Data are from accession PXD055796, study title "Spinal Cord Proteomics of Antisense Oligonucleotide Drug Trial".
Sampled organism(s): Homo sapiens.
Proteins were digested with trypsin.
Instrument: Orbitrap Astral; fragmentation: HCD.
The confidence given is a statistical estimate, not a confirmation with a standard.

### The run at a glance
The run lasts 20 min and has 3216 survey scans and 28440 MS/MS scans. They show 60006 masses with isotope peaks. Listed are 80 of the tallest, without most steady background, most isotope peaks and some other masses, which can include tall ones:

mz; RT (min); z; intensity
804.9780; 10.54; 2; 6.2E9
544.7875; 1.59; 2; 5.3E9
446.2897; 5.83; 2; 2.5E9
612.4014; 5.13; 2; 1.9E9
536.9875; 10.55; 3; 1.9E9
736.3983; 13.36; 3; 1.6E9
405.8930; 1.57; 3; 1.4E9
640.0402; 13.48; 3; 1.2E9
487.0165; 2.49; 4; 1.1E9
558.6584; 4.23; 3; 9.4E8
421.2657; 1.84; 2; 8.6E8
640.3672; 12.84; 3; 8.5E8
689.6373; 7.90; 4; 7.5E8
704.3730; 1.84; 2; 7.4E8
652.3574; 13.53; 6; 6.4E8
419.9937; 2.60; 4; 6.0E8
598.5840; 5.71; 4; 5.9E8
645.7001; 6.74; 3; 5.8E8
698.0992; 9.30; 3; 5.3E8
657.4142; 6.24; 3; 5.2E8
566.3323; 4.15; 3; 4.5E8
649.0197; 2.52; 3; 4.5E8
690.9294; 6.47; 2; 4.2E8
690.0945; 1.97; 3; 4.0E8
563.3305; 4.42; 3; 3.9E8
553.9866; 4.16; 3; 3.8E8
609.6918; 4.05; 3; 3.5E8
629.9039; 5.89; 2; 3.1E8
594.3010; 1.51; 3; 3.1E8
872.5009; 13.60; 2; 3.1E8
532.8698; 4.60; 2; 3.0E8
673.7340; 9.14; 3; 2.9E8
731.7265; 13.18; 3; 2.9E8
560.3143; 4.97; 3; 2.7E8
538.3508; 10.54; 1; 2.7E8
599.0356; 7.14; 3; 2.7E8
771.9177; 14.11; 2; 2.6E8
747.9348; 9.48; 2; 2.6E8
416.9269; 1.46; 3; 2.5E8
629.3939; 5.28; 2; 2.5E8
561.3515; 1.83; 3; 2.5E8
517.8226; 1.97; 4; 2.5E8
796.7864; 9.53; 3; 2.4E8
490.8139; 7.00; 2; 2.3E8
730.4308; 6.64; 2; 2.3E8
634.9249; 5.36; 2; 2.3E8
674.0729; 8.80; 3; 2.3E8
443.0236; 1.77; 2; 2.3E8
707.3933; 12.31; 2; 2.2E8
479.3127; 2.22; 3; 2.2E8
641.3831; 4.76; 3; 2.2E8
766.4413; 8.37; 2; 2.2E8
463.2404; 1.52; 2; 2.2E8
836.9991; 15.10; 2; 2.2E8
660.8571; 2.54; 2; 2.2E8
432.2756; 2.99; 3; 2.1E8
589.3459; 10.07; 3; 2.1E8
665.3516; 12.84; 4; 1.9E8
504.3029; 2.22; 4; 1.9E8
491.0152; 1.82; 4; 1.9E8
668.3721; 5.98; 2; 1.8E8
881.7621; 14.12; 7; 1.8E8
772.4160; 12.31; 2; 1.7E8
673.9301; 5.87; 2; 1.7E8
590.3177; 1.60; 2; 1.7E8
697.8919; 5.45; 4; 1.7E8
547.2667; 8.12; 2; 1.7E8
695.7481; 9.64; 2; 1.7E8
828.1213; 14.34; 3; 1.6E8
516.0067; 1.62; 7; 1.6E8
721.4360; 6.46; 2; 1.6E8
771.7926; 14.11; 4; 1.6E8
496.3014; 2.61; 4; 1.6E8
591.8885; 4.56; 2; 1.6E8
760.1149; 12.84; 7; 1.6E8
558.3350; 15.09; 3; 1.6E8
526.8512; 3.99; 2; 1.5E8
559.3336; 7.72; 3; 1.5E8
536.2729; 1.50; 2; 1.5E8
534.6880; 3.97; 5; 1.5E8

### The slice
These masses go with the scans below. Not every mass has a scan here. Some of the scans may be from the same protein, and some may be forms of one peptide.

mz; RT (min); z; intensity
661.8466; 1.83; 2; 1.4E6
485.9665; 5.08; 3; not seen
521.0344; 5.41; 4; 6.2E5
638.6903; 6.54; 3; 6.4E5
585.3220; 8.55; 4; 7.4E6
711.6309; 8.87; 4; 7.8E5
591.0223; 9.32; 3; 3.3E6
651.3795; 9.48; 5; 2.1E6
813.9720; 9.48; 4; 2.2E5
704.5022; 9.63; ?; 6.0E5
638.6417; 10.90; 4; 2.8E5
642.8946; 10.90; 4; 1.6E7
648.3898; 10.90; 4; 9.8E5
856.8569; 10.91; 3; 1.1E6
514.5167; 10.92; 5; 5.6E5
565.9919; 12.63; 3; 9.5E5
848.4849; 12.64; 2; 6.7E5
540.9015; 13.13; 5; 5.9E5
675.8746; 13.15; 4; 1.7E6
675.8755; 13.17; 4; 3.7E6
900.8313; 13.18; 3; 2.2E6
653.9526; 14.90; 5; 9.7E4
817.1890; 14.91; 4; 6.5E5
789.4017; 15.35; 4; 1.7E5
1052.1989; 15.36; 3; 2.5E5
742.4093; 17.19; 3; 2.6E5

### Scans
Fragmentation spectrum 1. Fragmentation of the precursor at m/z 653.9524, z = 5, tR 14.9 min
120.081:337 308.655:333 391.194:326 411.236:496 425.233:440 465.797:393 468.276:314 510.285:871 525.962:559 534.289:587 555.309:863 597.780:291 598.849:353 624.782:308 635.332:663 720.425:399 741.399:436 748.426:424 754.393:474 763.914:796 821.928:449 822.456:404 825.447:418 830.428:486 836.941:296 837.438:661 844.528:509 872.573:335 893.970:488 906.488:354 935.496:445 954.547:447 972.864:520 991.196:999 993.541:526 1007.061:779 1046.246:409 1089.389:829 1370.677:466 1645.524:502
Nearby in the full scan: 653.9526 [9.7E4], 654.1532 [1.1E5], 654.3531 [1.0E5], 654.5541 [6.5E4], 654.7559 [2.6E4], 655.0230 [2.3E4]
Fragment ions:
m/z 308.655: y6^2
m/z 836.941: y12^2
m/z 534.289: b3 +[TMTpro]-GGN[Deamidated]
m/z 635.332: b4 +T
m/z 748.426: b5 +L
m/z 906.488: b7 +TG
m/z 754.393: y11-H2O^2
m/z 720.425: a5
m/z 120.081: F immonium
ID: [TMTpro]-GGN[Deamidated]TLTGLALNYIFENSFK[TMTpro]PEAGSR
Estimated probability: 0.85
Next best: other, 0.15

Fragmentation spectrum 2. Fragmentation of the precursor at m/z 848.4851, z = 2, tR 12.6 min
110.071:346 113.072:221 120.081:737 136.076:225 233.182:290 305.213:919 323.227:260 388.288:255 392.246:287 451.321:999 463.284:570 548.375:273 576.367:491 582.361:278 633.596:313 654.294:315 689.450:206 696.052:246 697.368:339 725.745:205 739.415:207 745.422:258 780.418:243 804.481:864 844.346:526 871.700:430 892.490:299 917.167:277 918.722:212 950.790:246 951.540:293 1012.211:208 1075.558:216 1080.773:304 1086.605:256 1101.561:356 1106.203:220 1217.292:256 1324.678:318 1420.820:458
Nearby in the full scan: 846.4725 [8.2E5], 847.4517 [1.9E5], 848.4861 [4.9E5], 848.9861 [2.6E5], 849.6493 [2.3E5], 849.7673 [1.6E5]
Fragment ions:
m/z 451.321: y1 +K[TMTpro]
m/z 582.361: y2 +M
m/z 745.422: y3 +Y
m/z 892.490: y4 +F
m/z 392.246: b1 +[TMTpro]-S
m/z 463.284: b2 +A
m/z 576.367: b3 +L
m/z 689.450: b4 +L
m/z 804.481: b5 +D
m/z 951.540: b6 +F
m/z 548.375: a3
m/z 120.081: F immonium
m/z 136.076: Y immonium
m/z 305.213: whole tag
ID: [TMTpro]-SALLDFYMK[TMTpro]
Estimated probability: 0.99

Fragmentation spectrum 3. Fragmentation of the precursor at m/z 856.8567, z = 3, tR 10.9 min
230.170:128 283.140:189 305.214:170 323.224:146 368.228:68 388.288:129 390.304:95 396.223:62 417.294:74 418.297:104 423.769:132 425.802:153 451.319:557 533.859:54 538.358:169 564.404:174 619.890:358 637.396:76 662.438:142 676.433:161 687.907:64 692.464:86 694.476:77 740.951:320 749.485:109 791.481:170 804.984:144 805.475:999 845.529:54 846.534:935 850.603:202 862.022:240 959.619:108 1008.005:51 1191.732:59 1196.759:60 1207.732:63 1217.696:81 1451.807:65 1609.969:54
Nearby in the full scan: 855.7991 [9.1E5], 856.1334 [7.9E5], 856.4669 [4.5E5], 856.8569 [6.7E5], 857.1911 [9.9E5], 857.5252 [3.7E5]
Fragment ions:
m/z 451.319: y1 +K[TMTpro]
m/z 564.404: y2 +L
m/z 692.464: y3 +Q
m/z 749.485: y4 +G
m/z 846.534: y5 +P
m/z 423.769: y5^2
m/z 959.619: y6 +L
m/z 1217.696: y8 +EE
m/z 418.297: b1 +[TMTpro]-L
m/z 850.603: b2 +K[TMTpro]
m/z 425.802: b2^2
m/z 538.358: b4^2 +PQ
m/z 619.890: b5^2 +Y
m/z 676.433: b6^2 +L
m/z 740.951: b7^2 +E
m/z 805.475: b8^2 +E
m/z 862.022: b9^2 +L
m/z 417.294: b2-NH3^2
m/z 390.304: a1
m/z 283.140: int PGQ
m/z 396.223: int LPGQ
m/z 305.214: whole tag
ID: [TMTpro]-LK[TMTpro]PQYLEELPGQLK[TMTpro]
Estimated probability: 0.99

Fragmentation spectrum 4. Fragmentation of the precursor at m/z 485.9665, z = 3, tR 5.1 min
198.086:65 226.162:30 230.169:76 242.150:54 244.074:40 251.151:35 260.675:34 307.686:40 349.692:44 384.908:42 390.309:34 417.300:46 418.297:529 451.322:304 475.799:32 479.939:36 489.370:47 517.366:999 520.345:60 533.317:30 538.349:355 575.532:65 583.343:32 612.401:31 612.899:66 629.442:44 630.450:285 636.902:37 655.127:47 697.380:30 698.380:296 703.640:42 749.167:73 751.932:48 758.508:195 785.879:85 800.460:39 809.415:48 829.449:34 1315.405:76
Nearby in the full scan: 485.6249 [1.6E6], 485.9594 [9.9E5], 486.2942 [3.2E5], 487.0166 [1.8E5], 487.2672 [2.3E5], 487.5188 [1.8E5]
Fragment ions:
m/z 451.322: y1 +K[TMTpro]
m/z 226.162: y1^2
m/z 538.349: y2 +S
m/z 698.380: y3 +C[Carbamidomethyl]
m/z 349.692: y3^2
m/z 418.297: b1 +[TMTpro]-I
m/z 517.366: b2 +V
m/z 630.450: b3 +I
m/z 758.508: b4 +Q
m/z 520.345: y2-H2O
m/z 260.675: y2-H2O^2
m/z 809.415: y4-NH3
m/z 489.370: a2
m/z 242.150: int IQ
ID: [TMTpro]-IVIQC[Carbamidomethyl]SK[TMTpro]
Estimated probability: 0.99

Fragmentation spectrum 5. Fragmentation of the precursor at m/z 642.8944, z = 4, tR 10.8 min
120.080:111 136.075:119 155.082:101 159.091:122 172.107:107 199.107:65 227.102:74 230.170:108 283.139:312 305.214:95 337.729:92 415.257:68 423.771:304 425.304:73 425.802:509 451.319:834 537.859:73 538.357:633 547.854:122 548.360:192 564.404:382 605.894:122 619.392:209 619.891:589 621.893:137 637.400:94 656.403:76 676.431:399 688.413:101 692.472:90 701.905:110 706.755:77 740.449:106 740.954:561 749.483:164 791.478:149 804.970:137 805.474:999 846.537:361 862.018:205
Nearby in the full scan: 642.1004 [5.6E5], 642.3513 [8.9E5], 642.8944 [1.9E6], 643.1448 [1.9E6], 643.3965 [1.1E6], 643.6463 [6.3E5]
The same neutral mass as scan 3, in a different charge state and at about the same time. The peaks in common include that scan's b7^2, b8^2, b9^2, y1, y2, y4, y5 and y5^2.
Fragment ions:
m/z 451.319: y1 +K[TMTpro]
m/z 564.404: y2 +L
m/z 749.483: y4 +GQ
m/z 846.537: y5 +P
m/z 423.771: y5^2
m/z 425.802: b2^2 +[TMTpro]-LK[TMTpro]
m/z 538.357: b4^2 +PQ
m/z 619.891: b5^2 +Y
m/z 676.431: b6^2 +L
m/z 740.954: b7^2 +E
m/z 805.474: b8^2 +E
m/z 862.018: b9^2 +L
m/z 415.257: y5-NH3^2
m/z 155.082: int PG
m/z 283.139: int PGQ
m/z 136.075: Y immonium
m/z 305.214: whole tag
ID: [TMTpro]-LK[TMTpro]PQYLEELPGQLK[TMTpro]
Estimated probability: 0.99

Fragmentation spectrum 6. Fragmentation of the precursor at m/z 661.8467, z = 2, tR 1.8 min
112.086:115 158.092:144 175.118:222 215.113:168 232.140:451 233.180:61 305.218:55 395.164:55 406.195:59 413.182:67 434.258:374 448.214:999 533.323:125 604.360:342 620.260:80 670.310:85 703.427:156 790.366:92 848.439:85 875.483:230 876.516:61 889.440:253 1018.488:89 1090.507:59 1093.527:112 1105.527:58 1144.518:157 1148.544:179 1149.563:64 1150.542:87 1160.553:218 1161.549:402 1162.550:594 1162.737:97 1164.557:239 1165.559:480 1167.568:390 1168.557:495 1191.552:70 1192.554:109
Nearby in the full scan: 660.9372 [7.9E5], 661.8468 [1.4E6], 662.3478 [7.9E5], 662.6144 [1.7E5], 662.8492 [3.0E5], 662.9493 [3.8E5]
Fragment ions:
m/z 175.118: y1 +R
m/z 232.140: y2 +G
m/z 448.214: y4 +SE
m/z 620.260: y6 +GD
m/z 790.366: y8 +AV
m/z 889.440: y9 +V
m/z 434.258: b1 +[TMTpro]-E
m/z 533.323: b2 +V
m/z 604.360: b3 +A
m/z 703.427: b4 +V
m/z 875.483: b6 +GD
m/z 158.092: y1-NH3
m/z 215.113: y2-NH3
m/z 112.086: R-NH3 immonium
ID: [TMTpro]-EVAVGDSEGR
Estimated probability: 0.99

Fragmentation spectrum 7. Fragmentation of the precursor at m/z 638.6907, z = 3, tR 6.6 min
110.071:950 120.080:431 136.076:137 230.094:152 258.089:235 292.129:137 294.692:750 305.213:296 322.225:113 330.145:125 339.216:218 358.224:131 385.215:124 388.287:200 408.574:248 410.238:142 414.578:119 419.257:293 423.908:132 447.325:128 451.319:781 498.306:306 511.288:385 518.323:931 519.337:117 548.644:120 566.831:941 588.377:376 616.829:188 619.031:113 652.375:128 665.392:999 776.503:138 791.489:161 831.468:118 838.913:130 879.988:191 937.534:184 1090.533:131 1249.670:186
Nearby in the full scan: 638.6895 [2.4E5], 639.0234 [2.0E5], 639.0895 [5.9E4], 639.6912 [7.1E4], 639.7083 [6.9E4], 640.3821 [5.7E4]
Fragment ions:
m/z 451.319: y1 +K[TMTpro]
m/z 588.377: y2 +H
m/z 294.692: y2^2
m/z 1249.670: y7
m/z 419.257: b1 +[TMTpro]-N
m/z 518.323: b2 +V
m/z 665.392: b3 +F
m/z 616.829: y7-NH3^2
m/z 230.094: int PC[Carbamidomethyl]-CO
m/z 258.089: int PC[Carbamidomethyl]
m/z 292.129: int YQ
m/z 110.071: H immonium
m/z 120.080: F immonium
m/z 136.076: Y immonium
m/z 305.213: whole tag
ID: [TMTpro]-NVFPC[Carbamidomethyl]YQLHK[TMTpro]
Estimated probability: 0.95

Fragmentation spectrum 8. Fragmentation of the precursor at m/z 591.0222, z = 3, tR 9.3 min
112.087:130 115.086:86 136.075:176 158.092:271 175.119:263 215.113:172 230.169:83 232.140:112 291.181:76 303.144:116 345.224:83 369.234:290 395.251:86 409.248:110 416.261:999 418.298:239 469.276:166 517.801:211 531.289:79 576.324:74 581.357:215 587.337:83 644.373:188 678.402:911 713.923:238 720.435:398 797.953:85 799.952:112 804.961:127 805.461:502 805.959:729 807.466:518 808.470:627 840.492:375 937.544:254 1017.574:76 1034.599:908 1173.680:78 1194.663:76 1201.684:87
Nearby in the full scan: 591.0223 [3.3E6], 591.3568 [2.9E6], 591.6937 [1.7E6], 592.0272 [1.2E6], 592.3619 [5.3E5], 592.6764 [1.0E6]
Fragment ions:
m/z 175.119: y1 +R
m/z 232.140: y2 +G
m/z 345.224: y3 +L
m/z 416.261: y4 +A
m/z 531.289: y5 +D
m/z 644.373: y6 +L
m/z 840.492: y8 +PV
m/z 937.544: y9 +P
m/z 469.276: y9^2
m/z 1034.599: y10 +P
m/z 517.801: y10^2
m/z 418.298: b1 +[TMTpro]-L
m/z 581.357: b2 +Y
m/z 369.234: b3^2 +R
m/z 678.402: b9^2
m/z 713.923: b10^2 +A
m/z 158.092: y1-NH3
m/z 215.113: y2-NH3
m/z 1017.574: y10-NH3
m/z 1173.680: y11-NH3
m/z 587.337: y11-NH3^2
m/z 720.435: b3-NH3
m/z 409.248: b4-NH3^2
m/z 112.087: R-NH3 immonium
m/z 136.075: Y immonium
ID: [TMTpro]-LYRPPPVLDALGR
Estimated probability: 0.99

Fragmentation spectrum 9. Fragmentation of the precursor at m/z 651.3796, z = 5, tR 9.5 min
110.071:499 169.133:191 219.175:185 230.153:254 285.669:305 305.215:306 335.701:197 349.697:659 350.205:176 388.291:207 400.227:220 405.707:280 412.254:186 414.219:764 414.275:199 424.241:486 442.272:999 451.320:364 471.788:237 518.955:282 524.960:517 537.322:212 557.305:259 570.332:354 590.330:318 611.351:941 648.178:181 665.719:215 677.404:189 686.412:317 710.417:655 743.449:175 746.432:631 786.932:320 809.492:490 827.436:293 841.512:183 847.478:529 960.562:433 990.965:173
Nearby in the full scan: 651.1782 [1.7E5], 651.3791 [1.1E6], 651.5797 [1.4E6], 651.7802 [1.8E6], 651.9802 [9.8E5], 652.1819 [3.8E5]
Fragment ions:
m/z 451.320: y1 +K[TMTpro]
m/z 611.351: y2 +C[Carbamidomethyl]
m/z 710.417: y3 +V
m/z 847.478: y4 +H
m/z 424.241: y4^2
m/z 960.562: y5 +L
m/z 537.322: y6^2 +L
m/z 686.412: y9^2 +LNA
m/z 743.449: y14^3
m/z 809.492: y16^3 +PT
m/z 442.272: b1 +[TMTpro]-H
m/z 570.332: b2 +Q
m/z 285.669: b2^2
m/z 349.697: b3^2 +Q
m/z 827.436: b4 +E
m/z 414.219: b4^2
m/z 786.932: b8^2
m/z 524.960: b8^3
m/z 557.305: b9^3 +P
m/z 590.330: b10^3 +V
m/z 665.719: b12^3 +IL
m/z 405.707: b4-NH3^2
m/z 414.275: a1
m/z 412.254: int ILNA
m/z 746.432: int PTK[TMTpro]D
m/z 110.071: H immonium
m/z 305.215: whole tag
ID: [TMTpro]-HQQEPTK[TMTpro]DPVILNALLHVC[Carbamidomethyl]K[TMTpro]
Estimated probability: 0.99

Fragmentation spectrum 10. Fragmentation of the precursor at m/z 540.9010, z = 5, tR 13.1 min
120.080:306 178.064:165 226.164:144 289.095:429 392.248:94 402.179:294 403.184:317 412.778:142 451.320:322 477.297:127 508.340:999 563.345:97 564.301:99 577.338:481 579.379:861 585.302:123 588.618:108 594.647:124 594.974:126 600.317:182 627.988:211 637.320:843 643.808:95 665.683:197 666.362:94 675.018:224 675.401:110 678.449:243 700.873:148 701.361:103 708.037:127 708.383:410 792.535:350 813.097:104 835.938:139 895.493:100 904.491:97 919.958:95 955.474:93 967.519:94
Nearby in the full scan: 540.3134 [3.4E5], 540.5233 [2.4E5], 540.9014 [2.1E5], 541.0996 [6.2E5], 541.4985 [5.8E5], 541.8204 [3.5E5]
Fragment ions:
m/z 451.320: y1 +K[TMTpro]
m/z 226.164: y1^2
m/z 508.340: y2 +G
m/z 579.379: y3 +A
m/z 678.449: y4 +V
m/z 700.873: y10^2
m/z 392.248: b1 +[TMTpro]-S
m/z 412.778: b2^2 +K[TMTpro]
m/z 477.297: b3^2 +E
m/z 577.338: b5^2 +EA
m/z 955.474: b11^2
m/z 289.095: int C[Carbamidomethyl]Q
m/z 402.179: int IC[Carbamidomethyl]Q
m/z 120.080: F immonium
ID: [TMTpro]-SK[TMTpro]EEAFDAIC[Carbamidomethyl]QLVAGK[TMTpro] + a sodium ion in place of a proton (+21.982 Da) (site open)
Estimated probability: 0.90

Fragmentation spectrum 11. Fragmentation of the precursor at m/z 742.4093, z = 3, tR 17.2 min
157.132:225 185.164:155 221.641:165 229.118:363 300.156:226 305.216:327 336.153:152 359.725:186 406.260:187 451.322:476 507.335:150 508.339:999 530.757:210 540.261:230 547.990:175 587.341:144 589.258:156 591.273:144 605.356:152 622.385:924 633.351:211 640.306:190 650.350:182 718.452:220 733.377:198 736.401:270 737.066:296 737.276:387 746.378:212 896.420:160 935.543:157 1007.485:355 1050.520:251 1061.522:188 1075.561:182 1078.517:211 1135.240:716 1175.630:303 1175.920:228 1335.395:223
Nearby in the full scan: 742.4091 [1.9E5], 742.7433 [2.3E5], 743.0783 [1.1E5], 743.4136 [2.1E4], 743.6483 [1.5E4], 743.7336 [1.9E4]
Fragment ions:
m/z 451.322: y1 +K[TMTpro]
m/z 508.339: y2 +G
m/z 622.385: y3 +N
m/z 935.543: y6 +EAL
m/z 1007.485: b10
m/z 1078.517: b11 +A
m/z 605.356: y3-NH3
m/z 718.452: y4-NH3
m/z 359.725: y4-NH3^2
m/z 1050.520: a11
m/z 736.401: p-H2O^3
m/z 300.156: int VEA
m/z 336.153: int TSF
m/z 305.216: whole tag
ID: GPGTSFEFALAIVEALNGK[TMTpro]
Estimated probability: 0.90

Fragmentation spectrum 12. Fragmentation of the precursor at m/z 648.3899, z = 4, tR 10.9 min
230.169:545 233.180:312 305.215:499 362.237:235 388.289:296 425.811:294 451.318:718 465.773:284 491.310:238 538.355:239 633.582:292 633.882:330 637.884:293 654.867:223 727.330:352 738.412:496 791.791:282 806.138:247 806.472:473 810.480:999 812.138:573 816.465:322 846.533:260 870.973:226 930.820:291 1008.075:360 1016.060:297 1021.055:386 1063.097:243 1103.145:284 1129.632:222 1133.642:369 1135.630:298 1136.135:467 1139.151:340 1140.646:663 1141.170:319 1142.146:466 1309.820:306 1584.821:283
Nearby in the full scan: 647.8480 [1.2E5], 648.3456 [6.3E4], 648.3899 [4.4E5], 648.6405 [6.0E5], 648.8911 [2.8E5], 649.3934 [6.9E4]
Fragment ions:
m/z 451.318: y1 +K[TMTpro]
m/z 846.533: y5
m/z 870.973: y12^2
m/z 538.355: b4^2
m/z 816.465: b8^2
m/z 305.215: whole tag
ID: [TMTpro]-LK[TMTpro]PQYLEELPGQLK[TMTpro] with a sodium ion in place of a proton (+21.982 Da); the site is not settled
Estimated probability: 0.40
Next best: other, 0.60

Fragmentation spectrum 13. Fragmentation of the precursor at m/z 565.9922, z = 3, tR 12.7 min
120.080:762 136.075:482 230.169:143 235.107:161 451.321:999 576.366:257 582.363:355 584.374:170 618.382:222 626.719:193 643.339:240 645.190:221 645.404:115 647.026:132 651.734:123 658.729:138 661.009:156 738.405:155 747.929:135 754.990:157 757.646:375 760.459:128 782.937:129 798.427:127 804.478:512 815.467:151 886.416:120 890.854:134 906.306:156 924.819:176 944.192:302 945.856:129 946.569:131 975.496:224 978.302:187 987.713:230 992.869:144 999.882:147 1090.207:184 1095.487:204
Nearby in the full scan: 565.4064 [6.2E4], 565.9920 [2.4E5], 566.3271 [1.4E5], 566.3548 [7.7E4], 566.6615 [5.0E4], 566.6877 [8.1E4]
Same neutral mass as scan 2, at another charge and at about the same time. Shared peaks include scan 2's b3, b5, y1 and y2.
Fragment ions:
m/z 451.321: y1 +K[TMTpro]
m/z 582.363: y2 +M
m/z 576.366: b3 +[TMTpro]-SAL
m/z 804.478: b5 +LD
m/z 120.080: F immonium
m/z 136.075: Y immonium
ID: [TMTpro]-SALLDFYMK[TMTpro]
Estimated probability: 0.95

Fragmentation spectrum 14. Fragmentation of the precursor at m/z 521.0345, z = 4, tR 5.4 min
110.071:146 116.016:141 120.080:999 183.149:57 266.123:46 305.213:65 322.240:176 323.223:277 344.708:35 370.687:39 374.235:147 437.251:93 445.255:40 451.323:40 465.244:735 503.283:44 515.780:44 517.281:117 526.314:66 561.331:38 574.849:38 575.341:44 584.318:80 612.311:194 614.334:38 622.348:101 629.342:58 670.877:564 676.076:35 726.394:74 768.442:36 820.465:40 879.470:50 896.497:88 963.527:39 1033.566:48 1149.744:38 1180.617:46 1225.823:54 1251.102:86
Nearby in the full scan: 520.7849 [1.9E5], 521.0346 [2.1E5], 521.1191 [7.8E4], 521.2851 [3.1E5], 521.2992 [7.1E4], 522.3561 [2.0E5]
Fragment ions:
m/z 629.342: y7
m/z 896.497: y10 +IPG
m/z 612.311: y7-NH3
m/z 879.470: y10-NH3
m/z 305.213: whole tag
ID: [TMTpro]-GDTGLPGPQGIPGGVGSPGR as its M+1 isotope
Estimated probability: 0.50
Next best: other, 0.50

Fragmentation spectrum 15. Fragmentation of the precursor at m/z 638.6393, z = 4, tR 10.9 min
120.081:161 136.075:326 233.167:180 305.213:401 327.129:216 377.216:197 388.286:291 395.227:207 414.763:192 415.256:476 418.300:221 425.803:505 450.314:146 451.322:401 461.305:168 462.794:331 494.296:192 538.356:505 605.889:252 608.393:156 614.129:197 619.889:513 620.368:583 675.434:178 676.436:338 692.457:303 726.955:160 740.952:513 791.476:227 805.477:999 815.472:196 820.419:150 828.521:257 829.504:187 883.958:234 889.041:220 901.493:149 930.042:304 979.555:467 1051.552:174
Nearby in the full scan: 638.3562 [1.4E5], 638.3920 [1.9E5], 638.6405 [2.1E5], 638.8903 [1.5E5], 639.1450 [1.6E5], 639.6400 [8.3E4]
Compared with scan 3, the neutral mass is about 17.02 Da lighter. Shared peaks include that scan's b1, b2^2, b4^2, b5^2, b6^2, b7^2, b8^2 and y1. Shifted by that mass, divided by the ion's charge: that scan's y3 to 675.434, y5 to 829.504, y5^2 to 415.256.
Fragment ions:
m/z 451.322: y1 +K[TMTpro]
m/z 675.434: y3 +Q[Ammonia-loss]L
m/z 829.504: y5 +PG
m/z 415.256: y5^2
m/z 418.300: b1 +[TMTpro]-L
m/z 425.803: b2^2 +K[TMTpro]
m/z 538.356: b4^2 +PQ
m/z 619.889: b5^2 +Y
m/z 676.436: b6^2 +L
m/z 740.952: b7^2 +E
m/z 805.477: b8^2 +E
m/z 930.042: b11-H2O^2
m/z 136.075: Y immonium
m/z 305.213: whole tag
ID: [TMTpro]-LK[TMTpro]PQYLEELPGQ[Ammonia-loss]LK[TMTpro]
Estimated probability: 0.60
Next best: other, 0.40

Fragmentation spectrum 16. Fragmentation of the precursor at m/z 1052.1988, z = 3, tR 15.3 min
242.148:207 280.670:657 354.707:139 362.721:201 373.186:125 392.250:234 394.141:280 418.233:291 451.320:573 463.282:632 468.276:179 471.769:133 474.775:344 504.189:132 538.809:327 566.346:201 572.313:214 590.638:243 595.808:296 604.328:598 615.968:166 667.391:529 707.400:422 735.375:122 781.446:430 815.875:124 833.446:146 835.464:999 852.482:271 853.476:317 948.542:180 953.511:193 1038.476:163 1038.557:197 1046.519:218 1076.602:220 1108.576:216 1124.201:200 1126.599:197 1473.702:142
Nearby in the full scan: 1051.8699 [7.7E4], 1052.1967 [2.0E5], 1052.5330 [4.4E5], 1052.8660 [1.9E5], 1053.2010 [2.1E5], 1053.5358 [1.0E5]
Fragment ions:
m/z 451.320: y1 +K[TMTpro]
m/z 566.346: y2 +D
m/z 667.391: y3 +T
m/z 781.446: y4 +N
m/z 852.482: y5 +A
m/z 1038.557: y6 +W
m/z 1473.702: y10
m/z 392.250: b1 +[TMTpro]-S
m/z 463.282: b2 +A
m/z 707.400: b4 +PF
m/z 835.464: b5 +Q
m/z 948.542: b6 +L
m/z 1076.602: b7 +Q
m/z 418.233: y5-NH3^2
m/z 1108.576: y7-NH3
m/z 1046.519: p-NH3^3
m/z 242.148: int QL
m/z 373.186: int PFQ
m/z 394.141: int MFD
ID: [TMTpro]-SAPFQLQMFDIVC[Carbamidomethyl]STSWANTDK[TMTpro]
Estimated probability: 0.99

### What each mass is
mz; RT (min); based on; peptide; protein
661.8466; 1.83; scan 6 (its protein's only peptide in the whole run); [TMTpro]-EVAVGDSEGR; DYNC1I1 (rests on one peptide)
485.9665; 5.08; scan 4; [TMTpro]-IVIQC[Carbamidomethyl]SK[TMTpro]; VPS35L
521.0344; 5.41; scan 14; [TMTpro]-GDTGLPGPQGIPGGVGSPGR as its M+1 isotope (uncertain); COL14A1, if the peptide is right
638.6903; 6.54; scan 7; [TMTpro]-NVFPC[Carbamidomethyl]YQLHK[TMTpro]; COL14A1
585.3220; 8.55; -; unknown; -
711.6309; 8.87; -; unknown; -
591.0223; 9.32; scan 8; [TMTpro]-LYRPPPVLDALGR; GCN1
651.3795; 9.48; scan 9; [TMTpro]-HQQEPTK[TMTpro]DPVILNALLHVC[Carbamidomethyl]K[TMTpro]; VPS35L
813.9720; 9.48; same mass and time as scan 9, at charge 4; [TMTpro]-HQQEPTK[TMTpro]DPVILNALLHVC[Carbamidomethyl]K[TMTpro]; VPS35L
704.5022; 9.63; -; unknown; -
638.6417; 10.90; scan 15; [TMTpro]-LK[TMTpro]PQYLEELPGQ[Ammonia-loss]LK[TMTpro] (uncertain); GSTM3, if the peptide is right
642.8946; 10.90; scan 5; [TMTpro]-LK[TMTpro]PQYLEELPGQLK[TMTpro]; GSTM3
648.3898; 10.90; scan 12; [TMTpro]-LK[TMTpro]PQYLEELPGQLK[TMTpro] + a sodium ion in place of a proton (+21.982 Da) (site open) (only a guess); GSTM3, if the peptide is right
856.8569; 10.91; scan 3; [TMTpro]-LK[TMTpro]PQYLEELPGQLK[TMTpro]; GSTM3
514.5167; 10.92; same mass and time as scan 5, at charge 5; [TMTpro]-LK[TMTpro]PQYLEELPGQLK[TMTpro]; GSTM3
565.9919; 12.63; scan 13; [TMTpro]-SALLDFYMK[TMTpro]; GCN1
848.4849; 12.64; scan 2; [TMTpro]-SALLDFYMK[TMTpro]; GCN1
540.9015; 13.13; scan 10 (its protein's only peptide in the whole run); [TMTpro]-SK[TMTpro]EEAFDAIC[Carbamidomethyl]QLVAGK[TMTpro] + a sodium ion in place of a proton (+21.982 Da) (site open); TPPP3 (rests on one peptide)
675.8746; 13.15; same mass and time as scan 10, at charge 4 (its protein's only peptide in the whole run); [TMTpro]-SK[TMTpro]EEAFDAIC[Carbamidomethyl]QLVAGK[TMTpro] with a sodium ion in place of a proton (+21.982 Da); the site is not settled; TPPP3 (rests on one peptide)
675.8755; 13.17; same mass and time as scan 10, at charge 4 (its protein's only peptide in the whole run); [TMTpro]-SK[TMTpro]EEAFDAIC[Carbamidomethyl]QLVAGK[TMTpro], carrying a sodium ion in place of a proton (+21.982 Da) at an undetermined site; TPPP3 (rests on one peptide)
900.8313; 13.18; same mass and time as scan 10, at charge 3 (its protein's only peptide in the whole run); [TMTpro]-SK[TMTpro]EEAFDAIC[Carbamidomethyl]QLVAGK[TMTpro] + a sodium ion in place of a proton (+21.982 Da) (site open); TPPP3 (rests on one peptide)
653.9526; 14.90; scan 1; [TMTpro]-GGN[Deamidated]TLTGLALNYIFENSFK[TMTpro]PEAGSR; COL14A1
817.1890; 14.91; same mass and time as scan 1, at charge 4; [TMTpro]-GGN[Deamidated]TLTGLALNYIFENSFK[TMTpro]PEAGSR; COL14A1
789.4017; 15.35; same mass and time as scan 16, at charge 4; [TMTpro]-SAPFQLQMFDIVC[Carbamidomethyl]STSWANTDK[TMTpro]; COL14A1
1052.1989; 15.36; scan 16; [TMTpro]-SAPFQLQMFDIVC[Carbamidomethyl]STSWANTDK[TMTpro]; COL14A1
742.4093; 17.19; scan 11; GPGTSFEFALAIVEALNGK[TMTpro]; PARK7

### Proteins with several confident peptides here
- Scans 1, 7 and 16: 3 peptides of Collagen alpha-1(XIV) chain (COL14A1, Q05707). These scans cover residues 232-256, 1257-1266 and 1410-1431 of its 1796 residues. Scan 14 may belong here too.
- Scans 2, 8 and 13: 2 peptides of Stalled ribosome sensor GCN1 (GCN1, Q92616). These scans cover residues 221-229 and 1209-1221 of its 2671 residues.
- Scans 4 and 9: 2 peptides of VPS35 endosomal protein-sorting factor-like (VPS35L, Q7Z3J2). These scans cover residues 210-216 and 596-615 of its 963 residues.